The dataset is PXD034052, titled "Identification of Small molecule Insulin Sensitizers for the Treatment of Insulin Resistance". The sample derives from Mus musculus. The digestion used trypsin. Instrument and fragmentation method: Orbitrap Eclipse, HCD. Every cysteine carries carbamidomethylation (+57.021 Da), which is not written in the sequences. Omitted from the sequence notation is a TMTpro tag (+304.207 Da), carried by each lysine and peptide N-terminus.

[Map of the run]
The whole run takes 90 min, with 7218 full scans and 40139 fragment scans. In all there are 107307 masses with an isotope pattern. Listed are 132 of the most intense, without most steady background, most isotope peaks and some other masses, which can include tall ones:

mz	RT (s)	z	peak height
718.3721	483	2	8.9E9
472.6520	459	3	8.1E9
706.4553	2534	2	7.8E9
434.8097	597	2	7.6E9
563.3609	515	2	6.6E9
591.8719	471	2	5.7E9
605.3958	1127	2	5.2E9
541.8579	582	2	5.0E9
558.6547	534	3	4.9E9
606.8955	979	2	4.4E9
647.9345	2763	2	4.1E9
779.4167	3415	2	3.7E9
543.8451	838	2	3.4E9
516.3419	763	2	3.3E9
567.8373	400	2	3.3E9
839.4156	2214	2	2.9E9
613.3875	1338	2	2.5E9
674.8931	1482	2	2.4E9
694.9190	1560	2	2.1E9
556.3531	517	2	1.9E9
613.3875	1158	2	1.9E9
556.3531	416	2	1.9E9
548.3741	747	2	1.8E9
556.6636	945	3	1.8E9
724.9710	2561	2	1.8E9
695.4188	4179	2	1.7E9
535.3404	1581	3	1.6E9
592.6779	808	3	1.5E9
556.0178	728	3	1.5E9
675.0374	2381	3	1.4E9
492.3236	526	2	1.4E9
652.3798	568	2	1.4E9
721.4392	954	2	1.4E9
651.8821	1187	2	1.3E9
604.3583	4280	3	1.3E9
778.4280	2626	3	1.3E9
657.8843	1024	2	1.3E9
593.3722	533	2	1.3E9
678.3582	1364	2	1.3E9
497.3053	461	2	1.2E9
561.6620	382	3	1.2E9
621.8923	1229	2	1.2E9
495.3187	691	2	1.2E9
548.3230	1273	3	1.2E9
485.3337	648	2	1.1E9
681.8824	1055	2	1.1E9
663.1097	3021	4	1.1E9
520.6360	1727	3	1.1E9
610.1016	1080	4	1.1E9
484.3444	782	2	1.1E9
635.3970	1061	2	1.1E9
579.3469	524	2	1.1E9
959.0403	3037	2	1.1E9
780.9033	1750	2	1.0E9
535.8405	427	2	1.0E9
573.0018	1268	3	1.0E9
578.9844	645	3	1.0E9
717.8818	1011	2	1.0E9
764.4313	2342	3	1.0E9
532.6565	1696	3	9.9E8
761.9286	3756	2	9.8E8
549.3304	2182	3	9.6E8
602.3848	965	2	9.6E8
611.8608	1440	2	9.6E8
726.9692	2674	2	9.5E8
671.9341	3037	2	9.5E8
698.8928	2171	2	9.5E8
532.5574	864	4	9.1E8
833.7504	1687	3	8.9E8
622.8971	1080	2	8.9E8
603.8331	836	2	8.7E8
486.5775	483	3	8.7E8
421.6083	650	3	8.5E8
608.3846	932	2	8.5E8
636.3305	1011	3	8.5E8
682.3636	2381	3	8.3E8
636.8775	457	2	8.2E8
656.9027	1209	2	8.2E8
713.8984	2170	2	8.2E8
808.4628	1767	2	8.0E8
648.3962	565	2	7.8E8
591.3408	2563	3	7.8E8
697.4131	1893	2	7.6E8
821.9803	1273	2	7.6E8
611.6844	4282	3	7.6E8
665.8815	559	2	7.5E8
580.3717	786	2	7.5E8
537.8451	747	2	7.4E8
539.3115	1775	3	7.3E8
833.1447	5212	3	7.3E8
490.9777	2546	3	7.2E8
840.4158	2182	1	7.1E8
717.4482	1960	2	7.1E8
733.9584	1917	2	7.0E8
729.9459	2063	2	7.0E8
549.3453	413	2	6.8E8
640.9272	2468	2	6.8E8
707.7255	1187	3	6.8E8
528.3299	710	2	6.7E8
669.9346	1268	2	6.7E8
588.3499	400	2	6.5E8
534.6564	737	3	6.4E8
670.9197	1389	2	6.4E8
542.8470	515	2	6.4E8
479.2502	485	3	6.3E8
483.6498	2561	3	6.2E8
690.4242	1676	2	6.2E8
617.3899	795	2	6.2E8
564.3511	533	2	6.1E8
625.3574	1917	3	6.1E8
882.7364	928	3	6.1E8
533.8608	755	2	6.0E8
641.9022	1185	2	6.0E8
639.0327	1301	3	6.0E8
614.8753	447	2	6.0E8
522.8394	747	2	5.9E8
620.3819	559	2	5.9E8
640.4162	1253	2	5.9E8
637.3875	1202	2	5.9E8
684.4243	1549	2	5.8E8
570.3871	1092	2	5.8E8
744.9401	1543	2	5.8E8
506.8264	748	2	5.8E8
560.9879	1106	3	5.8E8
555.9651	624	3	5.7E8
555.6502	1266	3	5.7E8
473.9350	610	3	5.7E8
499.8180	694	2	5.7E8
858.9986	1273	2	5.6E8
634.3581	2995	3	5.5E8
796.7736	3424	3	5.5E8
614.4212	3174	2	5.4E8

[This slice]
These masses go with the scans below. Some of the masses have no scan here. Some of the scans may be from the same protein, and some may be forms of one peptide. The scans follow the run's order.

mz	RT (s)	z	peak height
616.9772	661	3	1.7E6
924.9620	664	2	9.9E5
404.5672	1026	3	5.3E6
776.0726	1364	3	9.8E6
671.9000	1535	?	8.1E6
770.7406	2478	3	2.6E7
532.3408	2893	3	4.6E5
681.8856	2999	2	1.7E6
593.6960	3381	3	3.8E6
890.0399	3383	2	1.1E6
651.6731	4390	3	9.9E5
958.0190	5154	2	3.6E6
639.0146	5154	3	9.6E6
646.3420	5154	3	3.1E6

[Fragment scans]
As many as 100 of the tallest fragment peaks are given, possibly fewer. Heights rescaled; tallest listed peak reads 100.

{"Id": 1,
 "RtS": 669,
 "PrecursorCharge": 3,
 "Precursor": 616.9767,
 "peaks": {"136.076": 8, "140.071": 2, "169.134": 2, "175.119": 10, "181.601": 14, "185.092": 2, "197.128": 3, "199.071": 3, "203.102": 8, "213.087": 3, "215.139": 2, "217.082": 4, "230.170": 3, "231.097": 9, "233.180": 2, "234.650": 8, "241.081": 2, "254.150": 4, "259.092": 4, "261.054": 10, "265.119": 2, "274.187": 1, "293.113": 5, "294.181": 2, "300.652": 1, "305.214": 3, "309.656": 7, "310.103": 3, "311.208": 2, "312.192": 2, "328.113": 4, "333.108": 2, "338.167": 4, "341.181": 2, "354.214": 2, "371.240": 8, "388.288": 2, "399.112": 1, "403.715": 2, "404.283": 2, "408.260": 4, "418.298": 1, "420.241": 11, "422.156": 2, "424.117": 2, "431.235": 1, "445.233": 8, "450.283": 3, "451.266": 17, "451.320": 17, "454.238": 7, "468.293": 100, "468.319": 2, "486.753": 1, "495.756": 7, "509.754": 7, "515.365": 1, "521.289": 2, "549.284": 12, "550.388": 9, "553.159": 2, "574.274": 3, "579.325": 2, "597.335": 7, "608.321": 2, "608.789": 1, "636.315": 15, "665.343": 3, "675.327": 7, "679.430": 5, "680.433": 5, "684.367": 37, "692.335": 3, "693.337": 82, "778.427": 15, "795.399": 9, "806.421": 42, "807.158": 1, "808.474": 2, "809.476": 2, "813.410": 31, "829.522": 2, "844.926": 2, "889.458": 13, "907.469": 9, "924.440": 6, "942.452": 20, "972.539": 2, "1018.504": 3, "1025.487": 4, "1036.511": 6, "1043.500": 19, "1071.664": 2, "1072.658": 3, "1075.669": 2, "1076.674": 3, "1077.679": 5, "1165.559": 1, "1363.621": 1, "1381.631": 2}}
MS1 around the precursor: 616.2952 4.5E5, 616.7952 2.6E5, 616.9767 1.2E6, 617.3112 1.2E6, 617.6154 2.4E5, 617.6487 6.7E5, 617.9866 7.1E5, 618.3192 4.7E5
Top hit: DESGLTEESEPPVR (very strong, 99%)
Peak assignments: 169.134 -> internal-PV-CO | 175.119 -> y1 | 197.128 -> internal-PV | 199.071 -> internal-ES-H2O | 203.102 -> internal-TE-CO | 213.087 -> internal-TE-H2O | 215.139 -> internal-LT | 217.082 -> internal-ES | 231.097 -> internal-TE | 234.650 -> y4 2+ | 241.081 -> internal-EE-H2O | 259.092 -> internal-EE | 274.187 -> y2 | 294.181 -> internal-PPV | 305.214 -> tag ion | 354.214 -> y3-NH3 | 371.240 -> y3 | 420.241 -> b1 | 450.283 -> y4-H2O | 451.266 -> y4-NH3 | 468.293 -> y4 | 521.289 -> a2 | 549.284 -> b2 | 579.325 -> y5-H2O | 597.335 -> y5 | 608.321 -> a3 | 636.315 -> b3 | 665.343 -> a4 | 675.327 -> b4-H2O | 684.367 -> y6 | 693.337 -> b4 | 778.427 -> a5 | 795.399 -> y7-H2O | 806.421 -> b5 | 813.410 -> y7 | 889.458 -> b6-H2O | 907.469 -> b6 | 924.440 -> y8-H2O | 942.452 -> y8 | 1018.504 -> b7-H2O | 1025.487 -> y9-H2O | 1036.511 -> b7 | 1043.500 -> y9 | 1165.559 -> b8 | 1363.621 -> b10-H2O | 1381.631 -> b10

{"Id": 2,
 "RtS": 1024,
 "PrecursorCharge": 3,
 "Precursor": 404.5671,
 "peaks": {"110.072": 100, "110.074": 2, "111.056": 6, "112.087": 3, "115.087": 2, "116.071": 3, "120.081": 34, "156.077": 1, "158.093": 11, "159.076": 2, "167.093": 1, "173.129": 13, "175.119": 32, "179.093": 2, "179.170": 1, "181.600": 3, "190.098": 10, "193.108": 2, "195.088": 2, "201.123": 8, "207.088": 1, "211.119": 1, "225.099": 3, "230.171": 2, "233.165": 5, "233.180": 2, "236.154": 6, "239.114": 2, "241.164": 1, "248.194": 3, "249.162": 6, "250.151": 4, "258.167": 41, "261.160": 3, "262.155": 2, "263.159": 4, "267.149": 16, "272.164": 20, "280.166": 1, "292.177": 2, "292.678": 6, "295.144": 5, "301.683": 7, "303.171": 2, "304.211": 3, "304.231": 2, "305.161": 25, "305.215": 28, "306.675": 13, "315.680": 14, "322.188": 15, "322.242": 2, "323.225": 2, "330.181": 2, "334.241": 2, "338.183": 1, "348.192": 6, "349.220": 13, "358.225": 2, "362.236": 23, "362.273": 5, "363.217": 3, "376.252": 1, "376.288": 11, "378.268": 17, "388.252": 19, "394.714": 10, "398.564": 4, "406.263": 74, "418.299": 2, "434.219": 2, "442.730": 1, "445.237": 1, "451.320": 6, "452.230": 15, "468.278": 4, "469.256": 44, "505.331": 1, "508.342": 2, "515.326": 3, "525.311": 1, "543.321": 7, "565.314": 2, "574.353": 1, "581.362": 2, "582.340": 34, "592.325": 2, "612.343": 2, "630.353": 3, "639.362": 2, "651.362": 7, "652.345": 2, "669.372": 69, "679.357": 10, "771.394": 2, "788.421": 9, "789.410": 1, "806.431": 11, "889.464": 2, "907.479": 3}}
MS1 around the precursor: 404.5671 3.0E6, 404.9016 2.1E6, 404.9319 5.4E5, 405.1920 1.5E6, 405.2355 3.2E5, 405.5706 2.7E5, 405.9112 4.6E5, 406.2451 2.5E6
Top hit: THSLFFR (very strong, 99%)
Peak assignments: 110.072 -> imm. H | 112.087 -> imm. R-NH3 | 120.081 -> imm. F | 158.093 -> y1-NH3 | 173.129 -> internal-SL-CO | 175.119 -> y1 | 201.123 -> internal-SL | 207.088 -> internal-HS-H2O | 225.099 -> internal-HS | 233.165 -> internal-LF-CO | 261.160 -> internal-LF | 263.159 -> b2-H2O 2+ | 267.149 -> internal-FF-CO | 272.164 -> b2 2+ | 295.144 -> internal-FF | 305.161 -> y2-NH3 | 305.215 -> tag ion | 306.675 -> b3-H2O 2+ | 315.680 -> b3 2+ | 322.188 -> y2 | 330.181 -> internal-SLF-H2O | 338.183 -> internal-HSL | 348.192 -> internal-SLF | 363.217 -> b4-H2O 2+ | 378.268 -> a1 | 394.714 -> y6-H2O 2+ | 398.564 -> parent-H2O 3+ | 406.263 -> b1 | 452.230 -> y3-NH3 | 469.256 -> y3 | 515.326 -> a2 | 525.311 -> b2-H2O | 543.321 -> b2 | 565.314 -> y4-NH3 | 582.340 -> y4 | 612.343 -> b3-H2O | 630.353 -> b3 | 651.362 -> y5-H2O | 652.345 -> y5-NH3 | 669.372 -> y5 | 788.421 -> y6-H2O | 789.410 -> y6-NH3 | 806.431 -> y6

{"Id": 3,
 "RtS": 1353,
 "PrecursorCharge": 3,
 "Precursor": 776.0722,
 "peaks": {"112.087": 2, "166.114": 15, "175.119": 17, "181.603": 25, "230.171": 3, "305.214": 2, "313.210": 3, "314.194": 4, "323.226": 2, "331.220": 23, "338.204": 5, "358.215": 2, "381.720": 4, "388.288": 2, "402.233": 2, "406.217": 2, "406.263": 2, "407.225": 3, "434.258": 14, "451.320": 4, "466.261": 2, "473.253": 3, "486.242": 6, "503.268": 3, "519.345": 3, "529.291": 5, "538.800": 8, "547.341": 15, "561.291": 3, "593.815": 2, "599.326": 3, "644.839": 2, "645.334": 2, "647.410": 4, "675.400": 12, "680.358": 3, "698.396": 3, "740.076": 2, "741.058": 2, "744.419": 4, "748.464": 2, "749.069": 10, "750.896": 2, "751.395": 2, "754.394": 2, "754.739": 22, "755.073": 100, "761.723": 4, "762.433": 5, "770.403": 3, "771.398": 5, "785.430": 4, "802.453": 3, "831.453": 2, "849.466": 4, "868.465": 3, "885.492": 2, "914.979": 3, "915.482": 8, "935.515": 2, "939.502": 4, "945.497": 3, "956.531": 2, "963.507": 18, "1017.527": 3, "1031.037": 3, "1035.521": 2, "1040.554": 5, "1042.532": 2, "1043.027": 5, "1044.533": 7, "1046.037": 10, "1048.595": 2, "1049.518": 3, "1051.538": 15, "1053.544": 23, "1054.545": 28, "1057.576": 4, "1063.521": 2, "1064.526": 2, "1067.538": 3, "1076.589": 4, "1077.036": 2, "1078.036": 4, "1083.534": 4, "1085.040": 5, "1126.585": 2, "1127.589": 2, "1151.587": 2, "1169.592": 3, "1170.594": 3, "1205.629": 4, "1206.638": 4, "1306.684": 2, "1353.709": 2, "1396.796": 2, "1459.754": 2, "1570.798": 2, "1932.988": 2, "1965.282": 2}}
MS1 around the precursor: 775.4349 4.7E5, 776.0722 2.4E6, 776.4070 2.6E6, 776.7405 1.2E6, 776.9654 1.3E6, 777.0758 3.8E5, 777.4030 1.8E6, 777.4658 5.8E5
Top hit: EIQSSNLETAM(+15.99)SVIGDRR (very strong, 99%)
Peak assignments: 112.087 -> imm. R-NH3 | 166.114 -> y2 2+ | 175.119 -> y1 | 305.214 -> tag ion | 313.210 -> y2-H2O | 314.194 -> y2-NH3 | 331.220 -> y2 | 358.215 -> y6 2+ | 406.263 -> a1 | 434.258 -> b1 | 486.242 -> y4-NH3 | 503.268 -> y4 | 519.345 -> a2 | 529.291 -> y10-CH4SO 2+ | 547.341 -> b2 | 561.291 -> y10 2+ | 599.326 -> y5-NH3 | 647.410 -> a3 | 675.400 -> b3 | 698.396 -> y6-NH3 | 744.419 -> b4-H2O | 754.739 -> parent-CH4SO 3+ | 762.433 -> b4 | 770.403 -> parent-NH3 3+ | 785.430 -> y7-NH3 | 802.453 -> y7 | 831.453 -> b5-H2O | 849.466 -> b5 | 885.492 -> y8-CH4SO | 935.515 -> a6 | 945.497 -> b6-H2O | 956.531 -> y9-CH4SO | 963.507 -> b6 | 1048.595 -> a7 | 1057.576 -> y10-CH4SO | 1067.538 -> b17-H2O 2+ | 1076.589 -> b7 | 1205.629 -> b8 | 1206.638 -> b8 M+1 | 1306.684 -> b9

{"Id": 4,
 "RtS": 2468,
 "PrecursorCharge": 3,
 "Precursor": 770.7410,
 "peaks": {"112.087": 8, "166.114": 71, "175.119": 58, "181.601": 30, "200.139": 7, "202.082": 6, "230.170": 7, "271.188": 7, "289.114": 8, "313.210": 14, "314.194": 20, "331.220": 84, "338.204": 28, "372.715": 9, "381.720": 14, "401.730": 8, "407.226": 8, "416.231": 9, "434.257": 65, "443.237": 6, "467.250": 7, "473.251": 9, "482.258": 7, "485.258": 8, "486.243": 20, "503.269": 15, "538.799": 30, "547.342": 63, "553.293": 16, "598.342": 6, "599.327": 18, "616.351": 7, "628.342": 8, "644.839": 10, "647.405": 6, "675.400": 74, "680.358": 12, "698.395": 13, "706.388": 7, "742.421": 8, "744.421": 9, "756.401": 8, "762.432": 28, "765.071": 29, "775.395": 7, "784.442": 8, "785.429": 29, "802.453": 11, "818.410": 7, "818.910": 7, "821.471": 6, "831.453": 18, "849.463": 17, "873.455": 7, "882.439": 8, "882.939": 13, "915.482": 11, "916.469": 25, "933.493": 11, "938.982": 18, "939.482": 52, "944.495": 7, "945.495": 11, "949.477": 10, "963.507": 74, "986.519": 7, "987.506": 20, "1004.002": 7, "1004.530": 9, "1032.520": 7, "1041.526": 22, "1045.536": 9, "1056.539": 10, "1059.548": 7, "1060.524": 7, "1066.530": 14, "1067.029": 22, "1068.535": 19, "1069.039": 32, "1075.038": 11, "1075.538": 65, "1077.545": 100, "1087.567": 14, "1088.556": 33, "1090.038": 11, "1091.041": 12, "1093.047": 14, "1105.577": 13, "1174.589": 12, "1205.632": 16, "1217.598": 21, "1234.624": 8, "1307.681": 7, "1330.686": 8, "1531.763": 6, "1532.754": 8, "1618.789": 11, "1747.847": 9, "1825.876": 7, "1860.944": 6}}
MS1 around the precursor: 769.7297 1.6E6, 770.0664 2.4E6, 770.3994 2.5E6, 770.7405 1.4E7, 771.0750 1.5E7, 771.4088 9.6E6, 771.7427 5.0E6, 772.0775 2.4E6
Against scan 3, this peptide measures about 15.99 Da lighter. Recurring here: scan 3's b5, b6, b8, y1, y2, y2 2+, y4 and y7. Moved by the same mass, divided by the ion's charge: scan 3's y10 2+ to 553.293.
Top hit: EIQSSNLETAMSVIGDRR (very strong, 99%)
Peak assignments: 112.087 -> imm. R-NH3 | 166.114 -> y2 2+ | 175.119 -> y1 | 202.082 -> internal-SN | 289.114 -> internal-SSN | 313.210 -> y2-H2O | 314.194 -> y2-NH3 | 331.220 -> y2 | 401.730 -> y7 2+ | 434.257 -> b1 | 467.250 -> y8 2+ | 485.258 -> y4-H2O | 486.243 -> y4-NH3 | 503.269 -> y4 | 547.342 -> b2 | 553.293 -> y10 2+ | 598.342 -> y5-H2O | 599.327 -> y5-NH3 | 616.351 -> y5 | 647.405 -> a3 | 675.400 -> b3 | 698.395 -> y6-NH3 | 744.421 -> b4-H2O | 762.432 -> b4 | 765.071 -> parent-NH3 3+ | 784.442 -> y7-H2O | 785.429 -> y7-NH3 | 802.453 -> y7 | 818.410 -> y15 2+ | 818.910 -> y15 2+ M+1 | 821.471 -> a5 | 831.453 -> b5-H2O | 849.463 -> b5 | 882.439 -> y16 2+ | 882.939 -> y16 2+ M+1 | 915.482 -> y8-H2O | 916.469 -> y8-NH3 | 933.493 -> y8 | 938.982 -> y17 2+ | 945.495 -> b6-H2O | 963.507 -> b6 | 986.519 -> y9-H2O | 987.506 -> y9-NH3 | 1004.530 -> y9 | 1087.567 -> y10-H2O | 1088.556 -> y10-NH3 | 1105.577 -> y10 | 1205.632 -> b8 | 1217.598 -> y11-NH3 | 1234.624 -> y11 | 1330.686 -> y12-NH3 | 1531.763 -> y14-NH3 | 1532.754 -> y14-NH3 M+1 | 1618.789 -> y15-NH3

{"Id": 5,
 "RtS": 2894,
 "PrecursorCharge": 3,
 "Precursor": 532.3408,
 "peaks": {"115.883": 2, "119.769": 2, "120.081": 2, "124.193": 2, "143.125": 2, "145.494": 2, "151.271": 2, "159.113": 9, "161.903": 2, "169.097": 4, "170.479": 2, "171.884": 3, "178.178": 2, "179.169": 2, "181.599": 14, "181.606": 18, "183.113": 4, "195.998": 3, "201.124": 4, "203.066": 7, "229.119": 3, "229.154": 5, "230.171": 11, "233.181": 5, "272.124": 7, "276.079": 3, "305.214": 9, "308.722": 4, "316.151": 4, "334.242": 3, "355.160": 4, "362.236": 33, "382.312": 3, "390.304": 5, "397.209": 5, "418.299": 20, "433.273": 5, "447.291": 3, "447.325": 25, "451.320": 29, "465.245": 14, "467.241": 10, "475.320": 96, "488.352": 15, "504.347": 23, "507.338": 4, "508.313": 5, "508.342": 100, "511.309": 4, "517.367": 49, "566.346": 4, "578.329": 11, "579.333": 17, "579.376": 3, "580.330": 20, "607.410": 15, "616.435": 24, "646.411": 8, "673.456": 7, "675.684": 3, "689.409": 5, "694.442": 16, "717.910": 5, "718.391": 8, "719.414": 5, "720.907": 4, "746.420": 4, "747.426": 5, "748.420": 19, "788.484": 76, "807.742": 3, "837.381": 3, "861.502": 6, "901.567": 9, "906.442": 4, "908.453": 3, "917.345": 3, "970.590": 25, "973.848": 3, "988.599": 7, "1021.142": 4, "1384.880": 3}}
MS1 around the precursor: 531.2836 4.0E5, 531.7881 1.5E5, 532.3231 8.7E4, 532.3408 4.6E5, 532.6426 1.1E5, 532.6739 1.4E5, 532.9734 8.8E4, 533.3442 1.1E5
Top hit: IVVGDLSVGK (very strong, 99%)
Peak assignments: 183.113 -> internal-LS-H2O | 201.124 -> internal-LS | 229.119 -> internal-DL | 272.124 -> internal-VGD | 305.214 -> tag ion | 316.151 -> internal-DLS | 390.304 -> a1 | 418.299 -> b1 | 451.320 -> y1 | 508.342 -> y2 | 517.367 -> b2 | 607.410 -> y3 | 616.435 -> b3 | 673.456 -> b4 | 694.442 -> y4 | 788.484 -> b5 | 901.567 -> b6 | 970.590 -> b7-H2O | 988.599 -> b7

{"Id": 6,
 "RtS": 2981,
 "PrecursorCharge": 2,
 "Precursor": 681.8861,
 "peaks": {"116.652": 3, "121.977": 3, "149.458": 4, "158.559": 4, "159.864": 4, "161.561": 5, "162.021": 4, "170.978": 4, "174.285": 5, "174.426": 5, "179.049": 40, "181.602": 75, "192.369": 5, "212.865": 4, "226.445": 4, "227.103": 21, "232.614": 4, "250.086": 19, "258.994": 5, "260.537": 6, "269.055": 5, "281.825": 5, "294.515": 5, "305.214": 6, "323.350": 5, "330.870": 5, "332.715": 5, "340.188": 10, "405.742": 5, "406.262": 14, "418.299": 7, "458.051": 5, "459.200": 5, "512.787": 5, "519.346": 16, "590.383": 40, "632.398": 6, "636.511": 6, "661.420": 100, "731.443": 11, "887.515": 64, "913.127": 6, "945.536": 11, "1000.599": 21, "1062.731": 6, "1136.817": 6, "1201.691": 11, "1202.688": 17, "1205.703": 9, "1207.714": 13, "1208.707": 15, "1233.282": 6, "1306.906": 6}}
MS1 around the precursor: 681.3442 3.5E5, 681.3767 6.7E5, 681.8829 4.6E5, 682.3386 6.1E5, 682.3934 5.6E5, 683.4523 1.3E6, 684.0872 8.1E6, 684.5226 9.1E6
Top hit: TIAAPELLAC (very strong, 99%)
Peak assignments: 179.049 -> y1 | 227.103 -> internal-PE | 250.086 -> y2 | 305.214 -> tag ion | 340.188 -> internal-PEL | 406.262 -> b1 | 519.346 -> b2 | 590.383 -> b3 | 661.420 -> b4 | 887.515 -> b6 | 1000.599 -> b7

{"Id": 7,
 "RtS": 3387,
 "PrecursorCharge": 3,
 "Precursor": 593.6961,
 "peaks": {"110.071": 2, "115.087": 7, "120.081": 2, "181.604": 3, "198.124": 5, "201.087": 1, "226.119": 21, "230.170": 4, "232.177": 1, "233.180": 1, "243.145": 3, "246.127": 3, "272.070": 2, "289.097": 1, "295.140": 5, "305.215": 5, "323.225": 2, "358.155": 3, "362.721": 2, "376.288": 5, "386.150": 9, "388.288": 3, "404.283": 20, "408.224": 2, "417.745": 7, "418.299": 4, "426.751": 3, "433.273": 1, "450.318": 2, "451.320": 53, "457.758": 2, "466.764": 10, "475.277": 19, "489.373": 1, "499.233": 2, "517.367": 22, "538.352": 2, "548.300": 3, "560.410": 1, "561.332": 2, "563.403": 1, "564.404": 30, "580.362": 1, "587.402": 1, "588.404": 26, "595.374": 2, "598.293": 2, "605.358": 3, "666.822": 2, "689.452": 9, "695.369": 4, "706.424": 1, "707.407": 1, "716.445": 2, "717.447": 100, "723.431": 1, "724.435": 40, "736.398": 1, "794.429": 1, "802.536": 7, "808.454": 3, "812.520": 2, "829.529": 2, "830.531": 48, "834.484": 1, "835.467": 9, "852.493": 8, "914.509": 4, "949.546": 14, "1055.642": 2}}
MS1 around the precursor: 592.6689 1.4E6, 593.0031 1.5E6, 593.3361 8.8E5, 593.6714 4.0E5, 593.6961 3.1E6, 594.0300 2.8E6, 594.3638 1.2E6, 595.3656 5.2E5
Top hit: VLAELPQCLK (very strong, 99%)
Peak assignments: 198.124 -> internal-PQ-CO | 201.087 -> internal-AE | 226.119 -> internal-PQ | 289.097 -> internal-QC | 305.215 -> tag ion | 362.721 -> y3 2+ | 376.288 -> a1 | 386.150 -> internal-PQC | 404.283 -> b1 | 426.751 -> y4 2+ | 451.320 -> y1 | 466.764 -> y5-NH3 2+ | 475.277 -> y5 2+ | 489.373 -> a2 | 499.233 -> internal-LPQC | 517.367 -> b2 | 560.410 -> a3 | 564.404 -> y2 | 588.404 -> b3 | 689.452 -> a4 | 706.424 -> y3-H2O | 707.407 -> y3-NH3 | 717.447 -> b4 | 724.435 -> y3 | 802.536 -> a5 | 812.520 -> b5-H2O | 830.531 -> b5 | 834.484 -> y4-H2O | 835.467 -> y4-NH3 | 852.493 -> y4 | 949.546 -> y5 | 1055.642 -> b7

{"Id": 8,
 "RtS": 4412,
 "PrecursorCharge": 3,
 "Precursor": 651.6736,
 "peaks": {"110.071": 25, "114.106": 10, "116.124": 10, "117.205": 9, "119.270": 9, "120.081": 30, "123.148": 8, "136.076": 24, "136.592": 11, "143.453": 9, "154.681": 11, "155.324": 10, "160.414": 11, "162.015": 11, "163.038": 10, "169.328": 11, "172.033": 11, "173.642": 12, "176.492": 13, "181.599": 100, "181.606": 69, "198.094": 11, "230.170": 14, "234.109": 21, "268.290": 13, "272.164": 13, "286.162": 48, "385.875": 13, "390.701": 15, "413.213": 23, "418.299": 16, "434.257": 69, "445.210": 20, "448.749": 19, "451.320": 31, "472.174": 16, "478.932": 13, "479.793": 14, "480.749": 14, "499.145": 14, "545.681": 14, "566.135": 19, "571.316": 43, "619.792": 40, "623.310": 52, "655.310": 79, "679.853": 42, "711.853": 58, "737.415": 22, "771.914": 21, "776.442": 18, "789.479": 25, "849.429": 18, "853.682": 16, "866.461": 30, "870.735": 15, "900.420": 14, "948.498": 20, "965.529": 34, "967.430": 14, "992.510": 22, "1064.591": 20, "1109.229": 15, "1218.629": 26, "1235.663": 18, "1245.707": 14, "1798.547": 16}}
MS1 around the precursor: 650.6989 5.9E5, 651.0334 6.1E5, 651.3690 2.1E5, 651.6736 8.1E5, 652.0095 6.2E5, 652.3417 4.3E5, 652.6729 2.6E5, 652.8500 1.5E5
Top hit: EHM(+15.99)GNVVEALIALTN plus a sodium ion in place of a proton (+21.982 Da), site not determined (strong, 90%)
Peak assignments: 110.071 -> imm. H | 234.109 -> y2 | 286.162 -> b2 2+ | 434.257 -> b1 | 445.210 -> b5 2+ | 571.316 -> b2 | 619.792 -> b8 2+ | 655.310 -> b9 2+ | 711.853 -> b10 2+ | 849.429 -> y8-NH3 | 866.461 -> y8 | 948.498 -> y9-NH3 | 965.529 -> y9 | 1064.591 -> y10 | 1218.629 -> y12-NH3 | 1235.663 -> y12

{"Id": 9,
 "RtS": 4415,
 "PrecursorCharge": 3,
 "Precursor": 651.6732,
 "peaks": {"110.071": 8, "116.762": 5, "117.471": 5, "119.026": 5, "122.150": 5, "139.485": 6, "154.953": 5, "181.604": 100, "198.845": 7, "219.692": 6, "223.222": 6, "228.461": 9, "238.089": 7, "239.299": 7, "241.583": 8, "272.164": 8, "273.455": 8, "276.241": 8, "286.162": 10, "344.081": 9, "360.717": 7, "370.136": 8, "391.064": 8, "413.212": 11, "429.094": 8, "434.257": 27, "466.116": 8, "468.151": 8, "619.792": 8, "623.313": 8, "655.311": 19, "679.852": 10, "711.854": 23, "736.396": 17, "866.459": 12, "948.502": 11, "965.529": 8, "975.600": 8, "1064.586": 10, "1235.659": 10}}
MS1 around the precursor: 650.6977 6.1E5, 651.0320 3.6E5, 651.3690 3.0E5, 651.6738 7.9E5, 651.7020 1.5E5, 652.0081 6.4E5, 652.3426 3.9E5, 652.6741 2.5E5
Same precursor as scan 8 and at about the same time. Shared peaks include scan 8's b2 2+, b8 2+, b9 2+, b10 2+, y8, y9, y10 and y12.
Top hit: EHM(+15.99)GNVVEALIALTN and a sodium ion in place of a proton (+21.982 Da), position not fixed by the fragments (strong, 90%)
Peak assignments: 110.071 -> imm. H | 286.162 -> b2 2+ | 434.257 -> b1 | 619.792 -> b8 2+ | 655.311 -> b9 2+ | 711.854 -> b10 2+ | 866.459 -> y8 | 948.502 -> y9-NH3 | 965.529 -> y9 | 1064.586 -> y10 | 1235.659 -> y12

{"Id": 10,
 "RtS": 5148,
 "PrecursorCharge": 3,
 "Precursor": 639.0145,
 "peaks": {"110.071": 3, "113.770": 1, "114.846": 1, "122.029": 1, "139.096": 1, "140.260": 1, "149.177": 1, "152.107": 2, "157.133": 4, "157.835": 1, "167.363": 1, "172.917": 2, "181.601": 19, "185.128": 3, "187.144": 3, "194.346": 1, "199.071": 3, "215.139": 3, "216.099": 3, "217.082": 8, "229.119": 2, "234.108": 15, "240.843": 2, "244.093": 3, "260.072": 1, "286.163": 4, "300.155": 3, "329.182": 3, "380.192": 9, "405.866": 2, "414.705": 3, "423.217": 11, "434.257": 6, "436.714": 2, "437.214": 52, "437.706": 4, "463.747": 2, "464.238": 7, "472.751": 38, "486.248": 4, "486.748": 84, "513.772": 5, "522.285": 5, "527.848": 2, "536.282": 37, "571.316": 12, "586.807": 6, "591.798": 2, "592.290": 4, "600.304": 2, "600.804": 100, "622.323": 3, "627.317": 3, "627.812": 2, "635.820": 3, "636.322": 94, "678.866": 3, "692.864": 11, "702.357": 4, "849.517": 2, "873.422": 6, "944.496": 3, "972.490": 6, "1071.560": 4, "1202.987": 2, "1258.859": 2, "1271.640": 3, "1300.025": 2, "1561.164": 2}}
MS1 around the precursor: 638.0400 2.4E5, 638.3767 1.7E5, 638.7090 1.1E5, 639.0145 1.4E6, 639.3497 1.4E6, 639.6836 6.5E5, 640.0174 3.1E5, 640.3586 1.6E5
Against scan 9, the neutral mass is about 37.98 Da lighter. Recurring here: that scan's b1 and b2 2+. Moved by the same mass, divided by the ion's charge: scan 9's b8 2+ to 600.804, b9 2+ to 636.322, b10 2+ to 692.864.
Top hit: EHMGNVVEALIALTN (very strong, 99%)
Peak assignments: 110.071 -> imm. H | 157.133 -> internal-AL-CO | 185.128 -> internal-AL | 187.144 -> internal-LT-CO | 215.139 -> internal-LT | 216.099 -> y2-H2O | 217.082 -> y2-NH3 | 229.119 -> internal-VE | 234.108 -> y2 | 286.163 -> b2 2+ | 300.155 -> internal-VEA | 329.182 -> y3-H2O | 380.192 -> b4 2+ | 434.257 -> b1 | 437.214 -> b5 2+ | 486.748 -> b6 2+ | 536.282 -> b7 2+ | 571.316 -> b2 | 591.798 -> b8-H2O 2+ | 592.290 -> b8-NH3 2+ | 600.804 -> b8 2+ | 627.317 -> b9-H2O 2+ | 627.812 -> b9-NH3 2+ | 636.322 -> b9 2+ | 692.864 -> b10 2+ | 702.357 -> b3 | 873.422 -> b5 | 944.496 -> a6 | 972.490 -> b6 | 1071.560 -> b7 | 1271.640 -> b9

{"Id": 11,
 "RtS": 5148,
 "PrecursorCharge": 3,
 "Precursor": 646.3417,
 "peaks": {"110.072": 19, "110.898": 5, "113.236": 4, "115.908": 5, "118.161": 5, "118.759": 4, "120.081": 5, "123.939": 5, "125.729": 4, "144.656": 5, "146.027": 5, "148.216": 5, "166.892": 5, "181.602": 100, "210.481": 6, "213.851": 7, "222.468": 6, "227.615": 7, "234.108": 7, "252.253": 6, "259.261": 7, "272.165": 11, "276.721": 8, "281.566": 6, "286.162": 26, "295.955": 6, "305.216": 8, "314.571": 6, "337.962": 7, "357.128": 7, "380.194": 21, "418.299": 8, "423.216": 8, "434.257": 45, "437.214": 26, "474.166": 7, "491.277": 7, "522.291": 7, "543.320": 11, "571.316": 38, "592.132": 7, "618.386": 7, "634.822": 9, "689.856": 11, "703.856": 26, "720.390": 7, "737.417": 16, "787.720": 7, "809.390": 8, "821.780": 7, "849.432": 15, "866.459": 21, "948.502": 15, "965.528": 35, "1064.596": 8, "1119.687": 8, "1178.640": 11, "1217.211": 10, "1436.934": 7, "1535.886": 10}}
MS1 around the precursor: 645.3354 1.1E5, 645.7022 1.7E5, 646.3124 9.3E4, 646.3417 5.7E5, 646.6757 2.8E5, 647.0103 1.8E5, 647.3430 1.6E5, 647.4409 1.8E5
Against scan 9, this peptide measures about 15.99 Da lighter. Recurring here: scan 9's b1, b2 2+, y8, y9 and y10. Shifted by that mass, divided by the ion's charge: that scan's b10 2+ to 703.856.
Top hit: EHMGNVVEALIALTN + a sodium ion in place of a proton (+21.982 Da) (site open) (strong, 90%)
Peak assignments: 110.072 -> imm. H | 234.108 -> y2 | 286.162 -> b2 2+ | 305.216 -> tag ion | 380.194 -> b4 2+ | 434.257 -> b1 | 437.214 -> b5 2+ | 543.320 -> a2 | 571.316 -> b2 | 703.856 -> b10 2+ | 849.432 -> y8-NH3 | 866.459 -> y8 | 948.502 -> y9-NH3 | 965.528 -> y9 | 1064.596 -> y10 | 1178.640 -> y11

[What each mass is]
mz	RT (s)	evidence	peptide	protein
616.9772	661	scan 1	DESGLTEESEPPVR	Arhgef5
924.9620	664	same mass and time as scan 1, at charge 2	DESGLTEESEPPVR	Arhgef5
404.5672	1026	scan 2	THSLFFR	Ddost
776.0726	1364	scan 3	EIQSSNLETAM(+15.99)SVIGDRR	Hypk
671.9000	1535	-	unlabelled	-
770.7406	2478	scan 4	EIQSSNLETAMSVIGDRR	Hypk
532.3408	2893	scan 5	IVVGDLSVGK	Rab34
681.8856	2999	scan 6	TIAAPELLAC	Arhgef5
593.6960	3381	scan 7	VLAELPQCLK	Rab34
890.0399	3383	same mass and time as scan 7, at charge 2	VLAELPQCLK	Rab34
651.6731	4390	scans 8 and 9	EHM(+15.99)GNVVEALIALTN and a sodium ion in place of a proton (+21.982 Da), position not fixed by the fragments	Hypk
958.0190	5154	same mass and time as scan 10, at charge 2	EHMGNVVEALIALTN	Hypk
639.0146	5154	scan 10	EHMGNVVEALIALTN	Hypk
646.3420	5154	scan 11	EHMGNVVEALIALTN with a sodium ion in place of a proton (+21.982 Da); the site is not settled	Hypk

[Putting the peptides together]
- Scans 1 and 6: 2 peptides of Rho guanine nucleotide exchange factor 5 (Arhgef5, E9Q7D5). These scans cover residues 118-127 and 938-951 of its 1581 residues.
- Scans 3, 4, 8, 9, 10 and 11: 2 peptides of Huntingtin-interacting protein K (Hypk, Q9CR41). These scans cover residues 46-63 and 107-121 of its 121 residues.
- Scans 5 and 7: 2 peptides of Ras-related protein Rab-34 (Rab34, Q64008). These scans cover residues 12-21 and 56-65 of its 259 residues.